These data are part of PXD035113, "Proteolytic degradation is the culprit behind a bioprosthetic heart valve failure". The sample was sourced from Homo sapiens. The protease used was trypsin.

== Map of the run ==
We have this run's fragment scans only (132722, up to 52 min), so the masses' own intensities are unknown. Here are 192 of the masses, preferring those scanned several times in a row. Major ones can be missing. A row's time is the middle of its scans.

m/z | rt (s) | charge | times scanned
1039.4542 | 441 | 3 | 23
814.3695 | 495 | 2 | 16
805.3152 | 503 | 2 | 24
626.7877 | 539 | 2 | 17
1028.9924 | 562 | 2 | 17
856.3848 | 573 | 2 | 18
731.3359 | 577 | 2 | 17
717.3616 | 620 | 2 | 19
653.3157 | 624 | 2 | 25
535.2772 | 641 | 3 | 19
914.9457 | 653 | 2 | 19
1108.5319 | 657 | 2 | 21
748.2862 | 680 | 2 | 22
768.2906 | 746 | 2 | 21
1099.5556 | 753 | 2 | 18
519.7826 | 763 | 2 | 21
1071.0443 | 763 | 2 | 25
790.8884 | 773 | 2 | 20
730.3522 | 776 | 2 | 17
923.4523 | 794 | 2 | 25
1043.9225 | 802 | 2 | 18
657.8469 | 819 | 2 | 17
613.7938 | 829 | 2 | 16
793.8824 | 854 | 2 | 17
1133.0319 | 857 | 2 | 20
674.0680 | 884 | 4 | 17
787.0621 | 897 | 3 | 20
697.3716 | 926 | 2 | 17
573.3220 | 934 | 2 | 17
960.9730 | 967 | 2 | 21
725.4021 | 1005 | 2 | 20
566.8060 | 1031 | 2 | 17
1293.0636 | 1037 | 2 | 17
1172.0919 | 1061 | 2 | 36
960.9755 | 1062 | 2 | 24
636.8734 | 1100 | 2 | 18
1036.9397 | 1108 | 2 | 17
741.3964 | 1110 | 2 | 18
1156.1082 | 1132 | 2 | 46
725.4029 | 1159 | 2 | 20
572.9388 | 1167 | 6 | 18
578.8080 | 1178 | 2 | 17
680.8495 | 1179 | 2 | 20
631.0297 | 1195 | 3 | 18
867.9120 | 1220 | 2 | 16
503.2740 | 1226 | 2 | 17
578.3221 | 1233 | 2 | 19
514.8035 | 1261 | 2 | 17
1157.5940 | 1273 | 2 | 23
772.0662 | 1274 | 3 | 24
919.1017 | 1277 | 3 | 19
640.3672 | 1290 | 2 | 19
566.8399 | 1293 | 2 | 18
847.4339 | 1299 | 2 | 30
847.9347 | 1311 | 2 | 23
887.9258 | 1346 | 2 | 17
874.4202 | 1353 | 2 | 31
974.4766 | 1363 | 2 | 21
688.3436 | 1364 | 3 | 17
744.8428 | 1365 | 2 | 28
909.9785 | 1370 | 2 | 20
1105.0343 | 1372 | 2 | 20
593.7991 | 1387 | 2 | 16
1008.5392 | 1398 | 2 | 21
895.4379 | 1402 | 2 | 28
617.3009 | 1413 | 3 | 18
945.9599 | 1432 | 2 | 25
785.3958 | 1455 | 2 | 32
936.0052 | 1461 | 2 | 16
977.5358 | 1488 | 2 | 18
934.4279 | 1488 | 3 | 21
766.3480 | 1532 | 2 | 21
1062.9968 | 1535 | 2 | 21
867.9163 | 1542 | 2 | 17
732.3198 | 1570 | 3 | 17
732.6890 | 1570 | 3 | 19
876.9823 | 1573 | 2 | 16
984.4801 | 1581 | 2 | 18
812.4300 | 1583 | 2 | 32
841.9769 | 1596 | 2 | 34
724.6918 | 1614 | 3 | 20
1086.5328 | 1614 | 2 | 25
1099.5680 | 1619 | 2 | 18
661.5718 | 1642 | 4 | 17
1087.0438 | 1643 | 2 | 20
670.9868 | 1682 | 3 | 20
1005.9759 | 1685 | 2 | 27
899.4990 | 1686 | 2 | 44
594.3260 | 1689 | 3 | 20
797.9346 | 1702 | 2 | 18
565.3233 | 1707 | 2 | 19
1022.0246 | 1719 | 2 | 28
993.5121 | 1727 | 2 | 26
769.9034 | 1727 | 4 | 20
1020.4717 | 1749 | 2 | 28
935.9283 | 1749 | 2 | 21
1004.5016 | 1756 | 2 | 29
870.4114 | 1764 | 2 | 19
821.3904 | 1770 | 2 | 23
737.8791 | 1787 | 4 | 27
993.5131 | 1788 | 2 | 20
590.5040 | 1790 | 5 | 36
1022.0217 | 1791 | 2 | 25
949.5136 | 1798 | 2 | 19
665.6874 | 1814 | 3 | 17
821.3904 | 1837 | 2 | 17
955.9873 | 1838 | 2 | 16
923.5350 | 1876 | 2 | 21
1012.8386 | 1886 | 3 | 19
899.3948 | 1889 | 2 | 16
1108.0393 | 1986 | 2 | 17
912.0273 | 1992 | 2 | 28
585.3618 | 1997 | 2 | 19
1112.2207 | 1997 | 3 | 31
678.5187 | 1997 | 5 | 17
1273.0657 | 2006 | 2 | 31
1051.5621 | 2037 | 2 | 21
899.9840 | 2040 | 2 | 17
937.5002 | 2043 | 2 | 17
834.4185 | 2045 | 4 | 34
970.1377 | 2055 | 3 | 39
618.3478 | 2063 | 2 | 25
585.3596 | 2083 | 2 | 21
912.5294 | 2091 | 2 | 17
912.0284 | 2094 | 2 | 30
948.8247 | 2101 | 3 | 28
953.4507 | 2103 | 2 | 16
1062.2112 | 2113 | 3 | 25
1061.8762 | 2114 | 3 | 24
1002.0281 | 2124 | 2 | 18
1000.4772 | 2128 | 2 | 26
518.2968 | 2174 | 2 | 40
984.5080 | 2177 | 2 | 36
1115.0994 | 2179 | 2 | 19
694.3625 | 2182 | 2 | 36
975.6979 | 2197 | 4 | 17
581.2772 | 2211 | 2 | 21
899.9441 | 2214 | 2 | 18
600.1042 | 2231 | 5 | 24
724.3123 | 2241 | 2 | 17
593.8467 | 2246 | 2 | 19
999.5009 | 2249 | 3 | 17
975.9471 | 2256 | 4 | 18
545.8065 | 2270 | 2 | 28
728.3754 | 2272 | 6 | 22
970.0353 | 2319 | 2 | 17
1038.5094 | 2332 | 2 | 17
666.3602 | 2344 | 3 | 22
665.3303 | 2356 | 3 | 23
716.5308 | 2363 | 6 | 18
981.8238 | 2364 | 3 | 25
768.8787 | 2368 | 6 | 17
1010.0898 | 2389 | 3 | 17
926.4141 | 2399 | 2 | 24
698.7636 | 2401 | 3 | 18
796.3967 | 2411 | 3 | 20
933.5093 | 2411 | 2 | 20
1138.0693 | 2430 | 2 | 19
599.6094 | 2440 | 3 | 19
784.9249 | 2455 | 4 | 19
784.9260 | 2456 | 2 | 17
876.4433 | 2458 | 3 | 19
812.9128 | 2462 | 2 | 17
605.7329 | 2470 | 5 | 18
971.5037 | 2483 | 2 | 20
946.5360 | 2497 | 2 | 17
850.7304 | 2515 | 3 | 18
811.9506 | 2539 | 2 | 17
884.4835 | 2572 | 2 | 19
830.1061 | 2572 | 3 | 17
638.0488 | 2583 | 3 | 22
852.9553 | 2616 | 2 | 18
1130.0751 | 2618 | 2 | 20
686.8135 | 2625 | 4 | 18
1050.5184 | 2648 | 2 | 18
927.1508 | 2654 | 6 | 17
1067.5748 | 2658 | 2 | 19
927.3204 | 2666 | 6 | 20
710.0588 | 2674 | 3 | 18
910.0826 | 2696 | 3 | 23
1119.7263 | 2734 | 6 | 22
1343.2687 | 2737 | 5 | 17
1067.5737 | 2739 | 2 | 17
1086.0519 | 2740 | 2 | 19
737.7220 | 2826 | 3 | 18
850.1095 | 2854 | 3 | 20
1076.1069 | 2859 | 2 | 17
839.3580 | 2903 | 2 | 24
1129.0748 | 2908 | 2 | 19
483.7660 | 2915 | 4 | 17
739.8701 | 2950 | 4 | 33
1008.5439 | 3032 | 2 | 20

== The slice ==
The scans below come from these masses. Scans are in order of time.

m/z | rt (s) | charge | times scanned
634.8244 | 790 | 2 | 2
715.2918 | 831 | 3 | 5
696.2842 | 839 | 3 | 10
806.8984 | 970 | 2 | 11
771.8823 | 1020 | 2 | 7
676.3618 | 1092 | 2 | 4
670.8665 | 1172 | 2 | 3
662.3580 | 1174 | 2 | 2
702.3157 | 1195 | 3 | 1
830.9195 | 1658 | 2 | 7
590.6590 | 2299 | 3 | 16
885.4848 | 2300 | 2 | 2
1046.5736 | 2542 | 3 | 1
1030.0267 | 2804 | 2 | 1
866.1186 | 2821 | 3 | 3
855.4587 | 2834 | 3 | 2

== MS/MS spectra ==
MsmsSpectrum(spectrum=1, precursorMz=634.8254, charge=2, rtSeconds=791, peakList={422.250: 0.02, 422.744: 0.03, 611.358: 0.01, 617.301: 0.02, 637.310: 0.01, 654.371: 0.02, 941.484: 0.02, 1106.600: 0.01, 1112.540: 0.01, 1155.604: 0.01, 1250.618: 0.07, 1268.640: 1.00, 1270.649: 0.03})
Identified fragments:
422.250: y8++
654.371: y6-NH3
941.484: y9-NH3
1268.640: precursor
Possible sequences:
1. YFDTAVSRPGR: 60%

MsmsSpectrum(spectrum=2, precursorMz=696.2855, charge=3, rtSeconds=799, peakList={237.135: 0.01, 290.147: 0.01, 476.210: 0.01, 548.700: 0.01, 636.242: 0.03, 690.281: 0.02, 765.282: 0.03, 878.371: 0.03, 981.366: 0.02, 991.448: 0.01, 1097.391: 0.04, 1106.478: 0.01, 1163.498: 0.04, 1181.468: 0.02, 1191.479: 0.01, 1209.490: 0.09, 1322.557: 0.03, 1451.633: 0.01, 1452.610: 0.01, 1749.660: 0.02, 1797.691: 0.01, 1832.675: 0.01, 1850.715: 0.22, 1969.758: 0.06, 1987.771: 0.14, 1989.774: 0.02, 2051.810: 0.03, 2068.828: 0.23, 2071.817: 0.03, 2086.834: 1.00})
Identified fragments:
290.147: y2 +DR
476.210: y4 +AD
636.242: y5 +C[+57.0215]
765.282: y6 +E
878.371: y7 +L
991.448: y8 +L
1106.478: y9 +D
1163.498: y10 +G
1749.660: y14
1850.715: y15 +T
1987.771: y16 +H
237.135: b2 +VH
981.366: b8
548.700: b9++ +D
1209.490: b10 +L
1322.557: b11 +L
1797.691: b15
1969.758: y16-H2O
1191.479: b10-H2O
690.281: precursor-H2O+++
2086.834: precursor
Possible sequences:
1. VHTEC[+57.0215]C[+57.0215]HGDLLEC[+57.0215]ADDR: 99%

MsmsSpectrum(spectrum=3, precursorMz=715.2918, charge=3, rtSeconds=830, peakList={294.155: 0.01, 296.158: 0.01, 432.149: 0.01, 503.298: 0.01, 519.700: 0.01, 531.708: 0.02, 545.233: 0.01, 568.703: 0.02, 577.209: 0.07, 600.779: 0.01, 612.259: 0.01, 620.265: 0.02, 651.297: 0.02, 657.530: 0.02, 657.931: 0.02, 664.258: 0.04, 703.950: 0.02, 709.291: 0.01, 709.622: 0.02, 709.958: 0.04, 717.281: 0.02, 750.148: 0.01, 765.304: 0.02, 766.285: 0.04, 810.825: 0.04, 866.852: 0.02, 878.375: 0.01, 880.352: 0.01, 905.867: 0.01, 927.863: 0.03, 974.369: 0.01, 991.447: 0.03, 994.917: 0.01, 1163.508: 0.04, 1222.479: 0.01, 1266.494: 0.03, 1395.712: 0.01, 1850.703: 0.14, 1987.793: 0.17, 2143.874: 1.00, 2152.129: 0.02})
Relative to scan 2, the neutral mass is about 57.02 Da heavier. Shared peaks include scan 2's y7, y8, y10 and y15. Shifted by that mass, divided by the ion's charge: that scan's b2 to 294.155, b9++ to 577.209, b10 to 1266.494.
Identified fragments:
878.375: y7
991.447: y8 +L
1163.508: y10 +GD
1850.703: y15
294.155: b2 +VH[+57.0215]
519.700: b8++
577.209: b9++ +D
1266.494: b10 +L
927.863: b15++
545.233: y9-NH3++
709.291: precursor-H2O+++
709.622: precursor-NH3+++
709.958: precursor-NH3+++ M+1
Possible sequences:
1. VH[+57.0215]TEC[+57.0215]C[+57.0215]HGDLLEC[+57.0215]ADDR: 50%
2. [+57.0215]-VHTEC[+57.0215]C[+57.0215]HGDLLEC[+57.0215]ADDR: 35%

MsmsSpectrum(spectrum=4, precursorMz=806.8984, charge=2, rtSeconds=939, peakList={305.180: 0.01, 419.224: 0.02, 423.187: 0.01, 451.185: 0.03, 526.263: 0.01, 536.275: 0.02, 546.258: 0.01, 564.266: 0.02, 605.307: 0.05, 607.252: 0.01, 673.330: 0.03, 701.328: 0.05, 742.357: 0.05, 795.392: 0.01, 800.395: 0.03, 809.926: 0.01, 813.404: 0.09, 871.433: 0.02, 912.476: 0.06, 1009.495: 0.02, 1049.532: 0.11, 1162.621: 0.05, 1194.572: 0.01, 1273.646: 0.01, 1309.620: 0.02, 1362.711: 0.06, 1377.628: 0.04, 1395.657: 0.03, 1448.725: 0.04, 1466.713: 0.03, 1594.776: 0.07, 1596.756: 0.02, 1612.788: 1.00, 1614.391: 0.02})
Identified fragments:
305.180: y3 +SAK
419.224: y4 +N
605.307: y5 +W
742.357: y6 +H
813.404: y7 +A
912.476: y8 +V
1049.532: y9 +H
1162.621: y10 +L
1362.711: y12 +AE
451.185: b4
564.266: b5 +L
701.328: b6 +H
800.395: b7 +V
871.433: b8 +A
1194.572: b10 +HW
1395.657: b12 +NS
795.392: y7-H2O
1273.646: y11-H2O
673.330: y12-NH3++
546.258: b5-H2O
1377.628: b12-H2O
423.187: a4
536.275: a5
1612.788: precursor
Possible sequences:
1. YSAELHVAHWNSAK: 99%

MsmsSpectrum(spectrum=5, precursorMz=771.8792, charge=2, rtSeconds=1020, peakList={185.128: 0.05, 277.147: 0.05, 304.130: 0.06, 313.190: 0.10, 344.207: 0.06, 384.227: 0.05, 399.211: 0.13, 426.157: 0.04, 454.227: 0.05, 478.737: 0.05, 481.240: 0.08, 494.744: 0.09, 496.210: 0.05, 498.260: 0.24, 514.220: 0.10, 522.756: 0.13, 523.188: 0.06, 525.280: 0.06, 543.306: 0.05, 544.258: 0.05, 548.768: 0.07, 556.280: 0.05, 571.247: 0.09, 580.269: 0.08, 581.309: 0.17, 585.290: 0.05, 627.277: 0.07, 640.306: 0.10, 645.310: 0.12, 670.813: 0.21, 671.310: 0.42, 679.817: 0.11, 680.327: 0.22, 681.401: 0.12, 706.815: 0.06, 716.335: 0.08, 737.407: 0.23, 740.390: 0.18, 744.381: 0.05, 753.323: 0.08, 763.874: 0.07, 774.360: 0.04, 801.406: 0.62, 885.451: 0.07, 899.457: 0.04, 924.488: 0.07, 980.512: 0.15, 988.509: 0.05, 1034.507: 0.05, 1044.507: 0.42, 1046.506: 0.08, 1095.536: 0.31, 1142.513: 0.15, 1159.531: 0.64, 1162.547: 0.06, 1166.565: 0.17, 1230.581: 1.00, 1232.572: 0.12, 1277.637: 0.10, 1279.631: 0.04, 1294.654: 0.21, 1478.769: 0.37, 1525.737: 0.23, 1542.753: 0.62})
Identified fragments:
399.211: y3 +SHR
645.310: y5 +M[+15.9949]V
744.381: y6 +V
801.406: y7 +G
1044.507: y9 +GW
522.756: y9++
1159.531: y10 +N[+0.9840]
580.269: y10++
1230.581: y11 +A
679.817: y12++ +Q
185.128: b2 +LA
313.190: b3 +Q
384.227: b4 +A
556.280: b6 +N[+0.9840]G
737.407: y7-CH4SO
980.512: y9-CH4SO
1095.536: y10-CH4SO
1142.513: y10-NH3
1166.565: y11-CH4SO
670.813: y12-H2O++
671.310: y12-NH3++
706.815: y13-NH3++
481.240: b5-H2O
1542.753: precursor
Possible sequences:
1. LAQAN[+0.9840]GWGVM[+15.9949]VSHR: 99%

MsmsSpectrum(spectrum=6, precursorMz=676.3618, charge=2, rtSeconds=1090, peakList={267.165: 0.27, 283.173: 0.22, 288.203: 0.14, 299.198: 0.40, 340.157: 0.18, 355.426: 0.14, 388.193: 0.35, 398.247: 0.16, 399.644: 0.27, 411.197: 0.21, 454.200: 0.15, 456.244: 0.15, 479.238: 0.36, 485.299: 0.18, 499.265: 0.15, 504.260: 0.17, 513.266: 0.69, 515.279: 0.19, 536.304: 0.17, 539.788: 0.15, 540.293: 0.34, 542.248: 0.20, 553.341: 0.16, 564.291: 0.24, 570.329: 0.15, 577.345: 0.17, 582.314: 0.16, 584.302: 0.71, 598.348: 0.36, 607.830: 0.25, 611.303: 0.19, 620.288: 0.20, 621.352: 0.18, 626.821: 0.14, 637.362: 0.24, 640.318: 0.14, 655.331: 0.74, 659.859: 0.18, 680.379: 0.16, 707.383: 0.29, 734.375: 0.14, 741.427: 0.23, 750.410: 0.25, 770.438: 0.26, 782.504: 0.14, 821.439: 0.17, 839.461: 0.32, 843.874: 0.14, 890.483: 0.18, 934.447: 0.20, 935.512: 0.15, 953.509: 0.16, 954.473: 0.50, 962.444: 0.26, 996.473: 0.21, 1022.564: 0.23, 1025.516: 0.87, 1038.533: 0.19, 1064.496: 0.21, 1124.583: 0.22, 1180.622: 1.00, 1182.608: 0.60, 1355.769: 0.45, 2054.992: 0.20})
Identified fragments: -
Possible sequences: no reliable match

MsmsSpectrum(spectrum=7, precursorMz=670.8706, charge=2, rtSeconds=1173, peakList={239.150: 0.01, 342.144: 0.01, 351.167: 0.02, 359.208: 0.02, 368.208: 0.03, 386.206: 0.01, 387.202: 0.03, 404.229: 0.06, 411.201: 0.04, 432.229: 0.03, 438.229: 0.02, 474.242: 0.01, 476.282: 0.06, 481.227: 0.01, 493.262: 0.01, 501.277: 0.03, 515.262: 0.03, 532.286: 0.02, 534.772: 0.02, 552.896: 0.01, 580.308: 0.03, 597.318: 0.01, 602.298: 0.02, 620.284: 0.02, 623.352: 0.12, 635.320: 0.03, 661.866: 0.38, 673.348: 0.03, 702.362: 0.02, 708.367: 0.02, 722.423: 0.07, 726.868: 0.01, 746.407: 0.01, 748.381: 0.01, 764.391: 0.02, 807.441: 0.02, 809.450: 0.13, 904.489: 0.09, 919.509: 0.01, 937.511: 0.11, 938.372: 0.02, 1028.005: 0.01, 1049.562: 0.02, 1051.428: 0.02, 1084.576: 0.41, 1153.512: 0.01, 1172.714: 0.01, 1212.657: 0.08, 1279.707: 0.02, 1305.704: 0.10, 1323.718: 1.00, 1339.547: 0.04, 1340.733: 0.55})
Identified fragments:
476.282: y4
623.352: y5 +F
722.423: y6 +V
809.450: y7 +S
937.511: y8 +Q
1084.576: y9 +F
1212.657: y10 +K
404.229: b3 +QKF
532.286: b4 +Q
919.509: y8-H2O
239.150: b2-H2O
387.202: b3-NH3
515.262: b4-NH3
602.298: b5-NH3
661.866: precursor-H2O++
1340.733: precursor
Possible sequences:
1. QKFQSVFTVTR: 99%

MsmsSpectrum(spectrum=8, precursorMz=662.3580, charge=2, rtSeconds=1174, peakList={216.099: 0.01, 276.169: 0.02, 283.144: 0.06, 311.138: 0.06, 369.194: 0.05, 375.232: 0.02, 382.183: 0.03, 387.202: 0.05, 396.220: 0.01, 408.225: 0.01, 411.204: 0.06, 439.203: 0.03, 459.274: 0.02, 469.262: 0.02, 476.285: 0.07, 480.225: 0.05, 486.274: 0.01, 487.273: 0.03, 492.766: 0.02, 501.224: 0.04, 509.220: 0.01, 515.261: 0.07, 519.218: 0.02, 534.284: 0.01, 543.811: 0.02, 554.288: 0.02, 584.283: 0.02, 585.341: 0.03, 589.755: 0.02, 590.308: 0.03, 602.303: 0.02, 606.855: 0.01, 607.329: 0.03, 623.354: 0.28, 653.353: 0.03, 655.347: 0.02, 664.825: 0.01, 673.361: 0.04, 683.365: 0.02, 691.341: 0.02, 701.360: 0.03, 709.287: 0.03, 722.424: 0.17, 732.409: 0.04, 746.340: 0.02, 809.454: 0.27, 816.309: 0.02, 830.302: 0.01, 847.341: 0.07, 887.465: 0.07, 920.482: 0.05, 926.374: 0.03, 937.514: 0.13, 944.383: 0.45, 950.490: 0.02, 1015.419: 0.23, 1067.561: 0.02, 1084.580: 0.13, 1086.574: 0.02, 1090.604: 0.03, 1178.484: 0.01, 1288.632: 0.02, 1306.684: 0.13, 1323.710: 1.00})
Against scan 7, this peptide measures about 17.03 Da lighter. Shared peaks include that scan's y4, y5, y6, y7, y8 and y9. Shifted by that mass: that scan's b3 to 387.202, b4 to 515.261.
Identified fragments:
276.169: y2 +TR
375.232: y3 +V
476.285: y4 +T
623.354: y5 +F
722.424: y6 +V
809.454: y7 +S
937.514: y8 +Q
469.262: y8++
1084.580: y9 +F
387.202: b3 +[-17.0265]-QKF
515.261: b4 +Q
602.303: b5 +S
701.360: b6 +V
396.220: y7-H2O++
920.482: y8-NH3
1067.561: y9-NH3
534.284: y9-NH3++
369.194: b3-H2O
584.283: b5-H2O
653.353: precursor-H2O++
1323.710: precursor
Possible sequences:
1. [-17.0265]-QKFQSVFTVTR: 99%

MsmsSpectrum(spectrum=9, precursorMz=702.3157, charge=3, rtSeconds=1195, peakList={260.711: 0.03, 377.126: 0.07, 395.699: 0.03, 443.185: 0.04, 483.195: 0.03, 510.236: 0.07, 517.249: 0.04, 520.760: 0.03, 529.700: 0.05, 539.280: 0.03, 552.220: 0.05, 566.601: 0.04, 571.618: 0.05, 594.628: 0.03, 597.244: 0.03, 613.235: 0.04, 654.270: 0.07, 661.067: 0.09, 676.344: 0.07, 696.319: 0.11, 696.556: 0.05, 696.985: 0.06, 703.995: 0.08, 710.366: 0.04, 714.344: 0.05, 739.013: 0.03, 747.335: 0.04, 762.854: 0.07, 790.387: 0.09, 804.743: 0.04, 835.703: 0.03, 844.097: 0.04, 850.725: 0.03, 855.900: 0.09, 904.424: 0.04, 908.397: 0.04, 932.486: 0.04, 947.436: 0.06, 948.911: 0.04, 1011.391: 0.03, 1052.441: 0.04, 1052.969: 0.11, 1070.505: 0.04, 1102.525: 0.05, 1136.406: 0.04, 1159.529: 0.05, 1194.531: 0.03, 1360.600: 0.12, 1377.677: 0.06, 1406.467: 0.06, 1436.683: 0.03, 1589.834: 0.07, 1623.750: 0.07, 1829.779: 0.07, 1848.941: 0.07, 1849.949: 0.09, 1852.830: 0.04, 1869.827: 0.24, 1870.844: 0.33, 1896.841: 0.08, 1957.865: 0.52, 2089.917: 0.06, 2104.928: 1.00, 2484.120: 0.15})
Identified fragments:
539.280: y4
676.344: y5 +H
790.387: y6 +N
395.699: y6++
520.760: y8++ +LH
1377.677: y11 +HEA
762.854: y12++ +M[+15.9949]
1623.750: y13 +V
855.900: y14++ +S
1870.844: y15 +C[+57.0215]
1957.865: y16 +S
1852.830: y15-H2O
377.126: b3-H2O
696.319: precursor-H2O+++
1052.969: precursor++
2104.928: precursor
Possible sequences:
1. FSC[+57.0215]SVM[+15.9949]HEALHNHYTQK: 98%

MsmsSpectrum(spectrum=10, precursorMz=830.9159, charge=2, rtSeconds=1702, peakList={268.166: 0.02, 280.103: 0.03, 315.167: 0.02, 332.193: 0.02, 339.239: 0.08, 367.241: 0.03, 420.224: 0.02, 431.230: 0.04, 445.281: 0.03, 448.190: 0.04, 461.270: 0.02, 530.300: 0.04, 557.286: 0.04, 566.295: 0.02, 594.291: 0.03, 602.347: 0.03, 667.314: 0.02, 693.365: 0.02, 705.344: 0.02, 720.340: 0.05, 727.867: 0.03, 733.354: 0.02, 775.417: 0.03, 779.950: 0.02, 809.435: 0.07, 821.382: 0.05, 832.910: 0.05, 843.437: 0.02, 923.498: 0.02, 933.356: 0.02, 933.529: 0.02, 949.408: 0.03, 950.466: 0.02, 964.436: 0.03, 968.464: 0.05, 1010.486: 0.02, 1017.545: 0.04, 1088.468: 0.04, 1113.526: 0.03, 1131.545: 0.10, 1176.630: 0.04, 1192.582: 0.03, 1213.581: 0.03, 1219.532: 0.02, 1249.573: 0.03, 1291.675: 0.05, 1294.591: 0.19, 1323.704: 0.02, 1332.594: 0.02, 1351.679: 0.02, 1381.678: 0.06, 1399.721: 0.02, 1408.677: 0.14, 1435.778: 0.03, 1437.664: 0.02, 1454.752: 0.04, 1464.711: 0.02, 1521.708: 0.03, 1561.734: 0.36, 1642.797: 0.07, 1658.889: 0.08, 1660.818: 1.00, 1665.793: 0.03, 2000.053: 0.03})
Identified fragments:
420.224: y4
557.286: y5 +H
720.340: y6 +Y
821.382: y7 +T
968.464: y8 +F
1131.545: y9 +Y
1294.591: y10 +Y
1464.711: y12 +GL
1561.734: y13 +P
367.241: b4
530.300: b5 +Y
693.365: b6 +Y
950.466: y8-H2O
1113.526: y9-H2O
1381.678: b12-H2O
339.239: a4
1660.818: precursor
268.166: int PGL
431.230: int PGLY
Possible sequences:
1. VPGLYYFTYHASSR: 90%

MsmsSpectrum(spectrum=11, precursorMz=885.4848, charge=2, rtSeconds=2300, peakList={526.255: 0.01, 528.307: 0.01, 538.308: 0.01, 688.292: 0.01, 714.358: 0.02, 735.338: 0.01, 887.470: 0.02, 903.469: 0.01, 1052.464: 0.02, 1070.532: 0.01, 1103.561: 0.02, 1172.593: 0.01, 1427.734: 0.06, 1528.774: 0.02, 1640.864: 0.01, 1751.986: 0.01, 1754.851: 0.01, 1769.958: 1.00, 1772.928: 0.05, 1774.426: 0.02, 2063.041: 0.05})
Identified fragments:
538.308: y4
903.469: y7 +FAF
1103.561: y9 +AE
1427.734: y12 +PNL
714.358: y12++
1528.774: y13 +T
1769.958: precursor
Possible sequences:
1. KITPNLAEFAFSLYR: 90%

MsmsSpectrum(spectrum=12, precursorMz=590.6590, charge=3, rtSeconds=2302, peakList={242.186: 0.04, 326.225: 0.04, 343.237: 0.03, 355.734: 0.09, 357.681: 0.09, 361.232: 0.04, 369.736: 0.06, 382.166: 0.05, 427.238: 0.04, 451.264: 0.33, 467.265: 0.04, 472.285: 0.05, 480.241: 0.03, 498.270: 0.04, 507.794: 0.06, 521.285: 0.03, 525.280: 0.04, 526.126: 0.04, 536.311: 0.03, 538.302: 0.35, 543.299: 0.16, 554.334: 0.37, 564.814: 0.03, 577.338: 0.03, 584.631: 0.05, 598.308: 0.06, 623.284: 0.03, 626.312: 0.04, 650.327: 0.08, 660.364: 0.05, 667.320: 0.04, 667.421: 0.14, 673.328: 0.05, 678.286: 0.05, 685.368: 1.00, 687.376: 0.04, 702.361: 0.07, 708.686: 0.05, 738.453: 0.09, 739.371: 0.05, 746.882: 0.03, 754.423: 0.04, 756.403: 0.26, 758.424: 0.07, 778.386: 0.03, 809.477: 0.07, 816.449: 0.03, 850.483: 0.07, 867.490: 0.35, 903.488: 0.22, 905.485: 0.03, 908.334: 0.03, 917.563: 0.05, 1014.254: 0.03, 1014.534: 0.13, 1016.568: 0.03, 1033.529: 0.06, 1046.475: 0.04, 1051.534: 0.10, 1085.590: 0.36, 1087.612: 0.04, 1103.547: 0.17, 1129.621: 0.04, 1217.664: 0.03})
Same neutral mass as scan 11, at another charge and at about the same time. Recurring here: scan 11's y4, y7 and y9.
Identified fragments:
451.264: y3 +LYR
538.302: y4 +S
685.368: y5 +F
756.403: y6 +A
903.488: y7 +F
1103.547: y9 +AE
242.186: b2 +KI
343.237: b3 +T
554.334: b5 +PN
667.421: b6 +L
738.453: b7 +A
369.736: b7++
867.490: b8 +E
507.794: b9++ +F
1085.590: b10 +A
543.299: b10++
660.364: b12++ +FS
739.371: y6-NH3
536.311: b5-H2O
850.483: b8-NH3
Possible sequences:
1. KITPNLAEFAFSLYR: 99%

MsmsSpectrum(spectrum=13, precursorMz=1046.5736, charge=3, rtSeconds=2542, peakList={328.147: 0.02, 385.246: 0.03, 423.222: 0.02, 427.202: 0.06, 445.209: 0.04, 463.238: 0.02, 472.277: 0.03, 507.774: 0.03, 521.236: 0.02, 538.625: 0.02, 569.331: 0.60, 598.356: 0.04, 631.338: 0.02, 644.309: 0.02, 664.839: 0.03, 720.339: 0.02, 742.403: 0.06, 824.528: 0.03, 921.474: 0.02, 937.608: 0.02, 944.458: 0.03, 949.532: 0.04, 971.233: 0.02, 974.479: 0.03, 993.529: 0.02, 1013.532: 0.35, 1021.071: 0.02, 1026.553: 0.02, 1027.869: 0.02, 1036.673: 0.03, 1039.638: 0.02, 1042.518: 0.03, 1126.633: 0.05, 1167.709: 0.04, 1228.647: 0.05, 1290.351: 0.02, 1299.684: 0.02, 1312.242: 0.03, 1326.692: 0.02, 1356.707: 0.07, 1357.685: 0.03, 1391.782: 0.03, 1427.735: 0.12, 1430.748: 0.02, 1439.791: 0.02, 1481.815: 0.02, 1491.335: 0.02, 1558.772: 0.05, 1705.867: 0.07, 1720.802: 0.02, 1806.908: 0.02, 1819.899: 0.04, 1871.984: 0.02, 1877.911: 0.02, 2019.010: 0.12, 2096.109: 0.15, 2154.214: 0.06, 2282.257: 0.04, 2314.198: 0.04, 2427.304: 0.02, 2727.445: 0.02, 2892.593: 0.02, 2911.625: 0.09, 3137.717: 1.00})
Identified fragments:
598.356: y5
824.528: y7 +IL
937.608: y8 +L
1036.673: y9 +V
1167.709: y10 +M
1021.071: y18++
2154.214: y19 +L
1312.242: y23++
1491.335: y27++
2314.198: b21
2427.304: b22 +I
2892.593: y26-H2O
1042.518: b19-H2O++
3137.717: precursor
Possible sequences:
1. [+57.0215]-VAEGTQVLELPFKGDDITMVLILPKPEK: 30%

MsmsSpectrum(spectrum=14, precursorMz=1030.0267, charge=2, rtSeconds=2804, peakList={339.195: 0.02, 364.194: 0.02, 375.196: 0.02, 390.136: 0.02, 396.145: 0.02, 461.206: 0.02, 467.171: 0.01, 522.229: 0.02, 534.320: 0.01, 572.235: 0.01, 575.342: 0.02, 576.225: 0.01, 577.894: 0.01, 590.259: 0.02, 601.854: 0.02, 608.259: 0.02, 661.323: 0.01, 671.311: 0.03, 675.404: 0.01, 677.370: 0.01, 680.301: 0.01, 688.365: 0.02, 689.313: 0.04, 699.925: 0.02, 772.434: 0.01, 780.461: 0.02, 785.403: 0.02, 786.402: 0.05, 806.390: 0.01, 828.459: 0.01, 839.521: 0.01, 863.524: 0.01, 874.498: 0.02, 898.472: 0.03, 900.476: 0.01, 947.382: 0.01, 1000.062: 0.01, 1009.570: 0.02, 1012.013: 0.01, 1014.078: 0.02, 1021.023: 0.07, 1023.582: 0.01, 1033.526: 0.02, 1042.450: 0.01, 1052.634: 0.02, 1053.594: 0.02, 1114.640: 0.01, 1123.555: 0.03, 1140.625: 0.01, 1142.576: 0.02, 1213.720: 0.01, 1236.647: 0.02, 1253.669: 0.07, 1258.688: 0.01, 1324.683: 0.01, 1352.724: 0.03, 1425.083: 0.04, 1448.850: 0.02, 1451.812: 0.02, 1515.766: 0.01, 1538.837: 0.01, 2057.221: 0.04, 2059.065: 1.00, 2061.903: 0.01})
Identified fragments:
785.403: y6
898.472: y7 +L
1253.669: y10 +LNQ
1352.724: y11 +V
1451.812: y12 +V
1538.837: y13 +S
608.259: b5
806.390: b7 +VV
1033.526: b9 +LN
1123.555: y9-NH3
1236.647: y10-NH3
390.136: b3-H2O
689.313: b6-H2O
1515.766: b13-H2O
1021.023: precursor-H2O++
2059.065: precursor
Possible sequences:
1. EDYLSVVLNQLC[+57.0215]VLHEK: 90%

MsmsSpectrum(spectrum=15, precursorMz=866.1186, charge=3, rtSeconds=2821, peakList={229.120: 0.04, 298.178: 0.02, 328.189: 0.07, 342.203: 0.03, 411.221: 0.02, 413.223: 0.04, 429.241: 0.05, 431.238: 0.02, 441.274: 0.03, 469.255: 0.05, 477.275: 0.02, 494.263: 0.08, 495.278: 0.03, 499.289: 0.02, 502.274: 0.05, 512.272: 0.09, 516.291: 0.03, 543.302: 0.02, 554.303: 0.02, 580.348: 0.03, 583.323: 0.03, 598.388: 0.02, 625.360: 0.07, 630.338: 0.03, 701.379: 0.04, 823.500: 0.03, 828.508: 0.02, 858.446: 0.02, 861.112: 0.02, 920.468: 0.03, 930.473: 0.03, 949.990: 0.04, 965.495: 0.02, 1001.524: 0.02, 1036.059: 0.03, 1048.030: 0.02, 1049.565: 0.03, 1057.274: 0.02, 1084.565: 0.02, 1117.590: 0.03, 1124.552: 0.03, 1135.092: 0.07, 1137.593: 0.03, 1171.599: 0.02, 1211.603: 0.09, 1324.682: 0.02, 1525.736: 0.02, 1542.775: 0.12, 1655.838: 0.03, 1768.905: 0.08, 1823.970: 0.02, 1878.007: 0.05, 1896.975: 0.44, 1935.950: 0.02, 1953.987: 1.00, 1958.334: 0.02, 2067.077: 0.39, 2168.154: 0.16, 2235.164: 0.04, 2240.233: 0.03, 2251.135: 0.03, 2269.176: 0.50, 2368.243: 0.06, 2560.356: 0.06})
Identified fragments:
502.274: y5
701.379: y7 +QA
930.473: y10 +AGT
1124.552: y12 +GH
1211.603: y13 +S
1324.682: y14 +L
1655.838: y16 +LW[+31.9898]
1768.905: y17 +L
920.468: y18++ +A
1896.975: y19 +G
1953.987: y20 +G
2067.077: y21 +L
2168.154: y22 +T
1084.565: y22++
2269.176: y23 +T
1135.092: y23++
2368.243: y24 +V
229.120: b2 +DL
328.189: b3 +V
429.241: b4 +T
1048.030: b21++
1525.736: y15-NH3
1935.950: y20-H2O
2251.135: y23-H2O
411.221: b4-H2O
512.272: b5-H2O
625.360: b6-H2O
1878.007: b19-H2O
Possible sequences:
1. DLVTTLGGALLW[+31.9898]LSGHAGTQAQGAAR: 90%

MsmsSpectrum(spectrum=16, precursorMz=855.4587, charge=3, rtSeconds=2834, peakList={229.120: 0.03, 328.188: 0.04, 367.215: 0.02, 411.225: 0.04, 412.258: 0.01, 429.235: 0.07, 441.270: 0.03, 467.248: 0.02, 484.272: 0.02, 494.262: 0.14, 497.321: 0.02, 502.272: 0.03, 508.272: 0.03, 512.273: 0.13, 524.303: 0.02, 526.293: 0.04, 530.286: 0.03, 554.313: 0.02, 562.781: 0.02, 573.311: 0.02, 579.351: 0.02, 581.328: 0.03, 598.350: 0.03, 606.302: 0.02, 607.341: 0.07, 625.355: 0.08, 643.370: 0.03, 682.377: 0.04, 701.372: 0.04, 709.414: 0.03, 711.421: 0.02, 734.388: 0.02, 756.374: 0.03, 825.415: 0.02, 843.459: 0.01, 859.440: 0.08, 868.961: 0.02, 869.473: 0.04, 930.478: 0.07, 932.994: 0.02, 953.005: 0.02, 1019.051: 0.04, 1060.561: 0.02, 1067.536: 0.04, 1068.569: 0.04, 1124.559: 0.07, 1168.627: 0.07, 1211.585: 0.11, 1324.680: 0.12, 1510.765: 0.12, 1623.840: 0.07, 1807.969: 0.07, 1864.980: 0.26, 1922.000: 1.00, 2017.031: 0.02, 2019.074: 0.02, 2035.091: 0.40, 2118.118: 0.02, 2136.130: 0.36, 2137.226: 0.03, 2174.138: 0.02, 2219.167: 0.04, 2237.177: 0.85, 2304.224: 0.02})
Compared with scan 15, this peptide measures about 31.98 Da lighter. Recurring here: that scan's b3, b4, y5, y7, y10, y12, y13 and y14. Moved by the same mass: scan 15's y16 to 1623.840, y19 to 1864.980, y20 to 1922.000, y21 to 2035.091, y22 to 2136.130.
Identified fragments:
502.272: y5
573.311: y6 +A
701.372: y7 +Q
859.440: y9 +GT
930.478: y10 +A
1067.536: y11 +H
1124.559: y12 +G
562.781: y12++
1211.585: y13 +S
606.302: y13++
1324.680: y14 +L
1510.765: y15 +W
1623.840: y16 +L
868.961: y17++ +L
1807.969: y18 +A
1864.980: y19 +G
932.994: y19++
1922.000: y20 +G
2035.091: y21 +L
2136.130: y22 +T
1068.569: y22++
2237.177: y23 +T
1168.627: y24++ +V
229.120: b2 +DL
328.188: b3 +V
429.235: b4 +T
530.286: b5 +T
643.370: b6 +L
953.005: y20-NH3++
2118.118: y22-H2O
2219.167: y23-H2O
411.225: b4-H2O
512.273: b5-H2O
625.355: b6-H2O
682.377: b7-H2O
2174.138: b22-NH3
Possible sequences:
1. DLVTTLGGALLWLSGHAGTQAQGAAR: 99%

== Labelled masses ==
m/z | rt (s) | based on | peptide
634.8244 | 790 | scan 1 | YFDTAVSRPGR (uncertain)
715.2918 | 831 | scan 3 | VH[+57.0215]TEC[+57.0215]C[+57.0215]HGDLLEC[+57.0215]ADDR (site uncertain)
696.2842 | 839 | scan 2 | VHTEC[+57.0215]C[+57.0215]HGDLLEC[+57.0215]ADDR
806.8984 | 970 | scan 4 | YSAELHVAHWNSAK
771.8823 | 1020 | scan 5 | LAQAN[+0.9840]GWGVM[+15.9949]VSHR
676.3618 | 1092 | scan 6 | unassigned
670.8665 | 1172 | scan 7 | QKFQSVFTVTR
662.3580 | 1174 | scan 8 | [-17.0265]-QKFQSVFTVTR
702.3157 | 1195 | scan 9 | FSC[+57.0215]SVM[+15.9949]HEALHNHYTQK
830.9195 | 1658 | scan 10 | VPGLYYFTYHASSR
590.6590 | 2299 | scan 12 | KITPNLAEFAFSLYR
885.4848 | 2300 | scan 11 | KITPNLAEFAFSLYR
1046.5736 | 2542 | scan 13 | [+57.0215]-VAEGTQVLELPFKGDDITMVLILPKPEK (only a guess)
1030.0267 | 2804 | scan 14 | EDYLSVVLNQLC[+57.0215]VLHEK
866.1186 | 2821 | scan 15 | DLVTTLGGALLW[+31.9898]LSGHAGTQAQGAAR
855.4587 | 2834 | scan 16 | DLVTTLGGALLWLSGHAGTQAQGAAR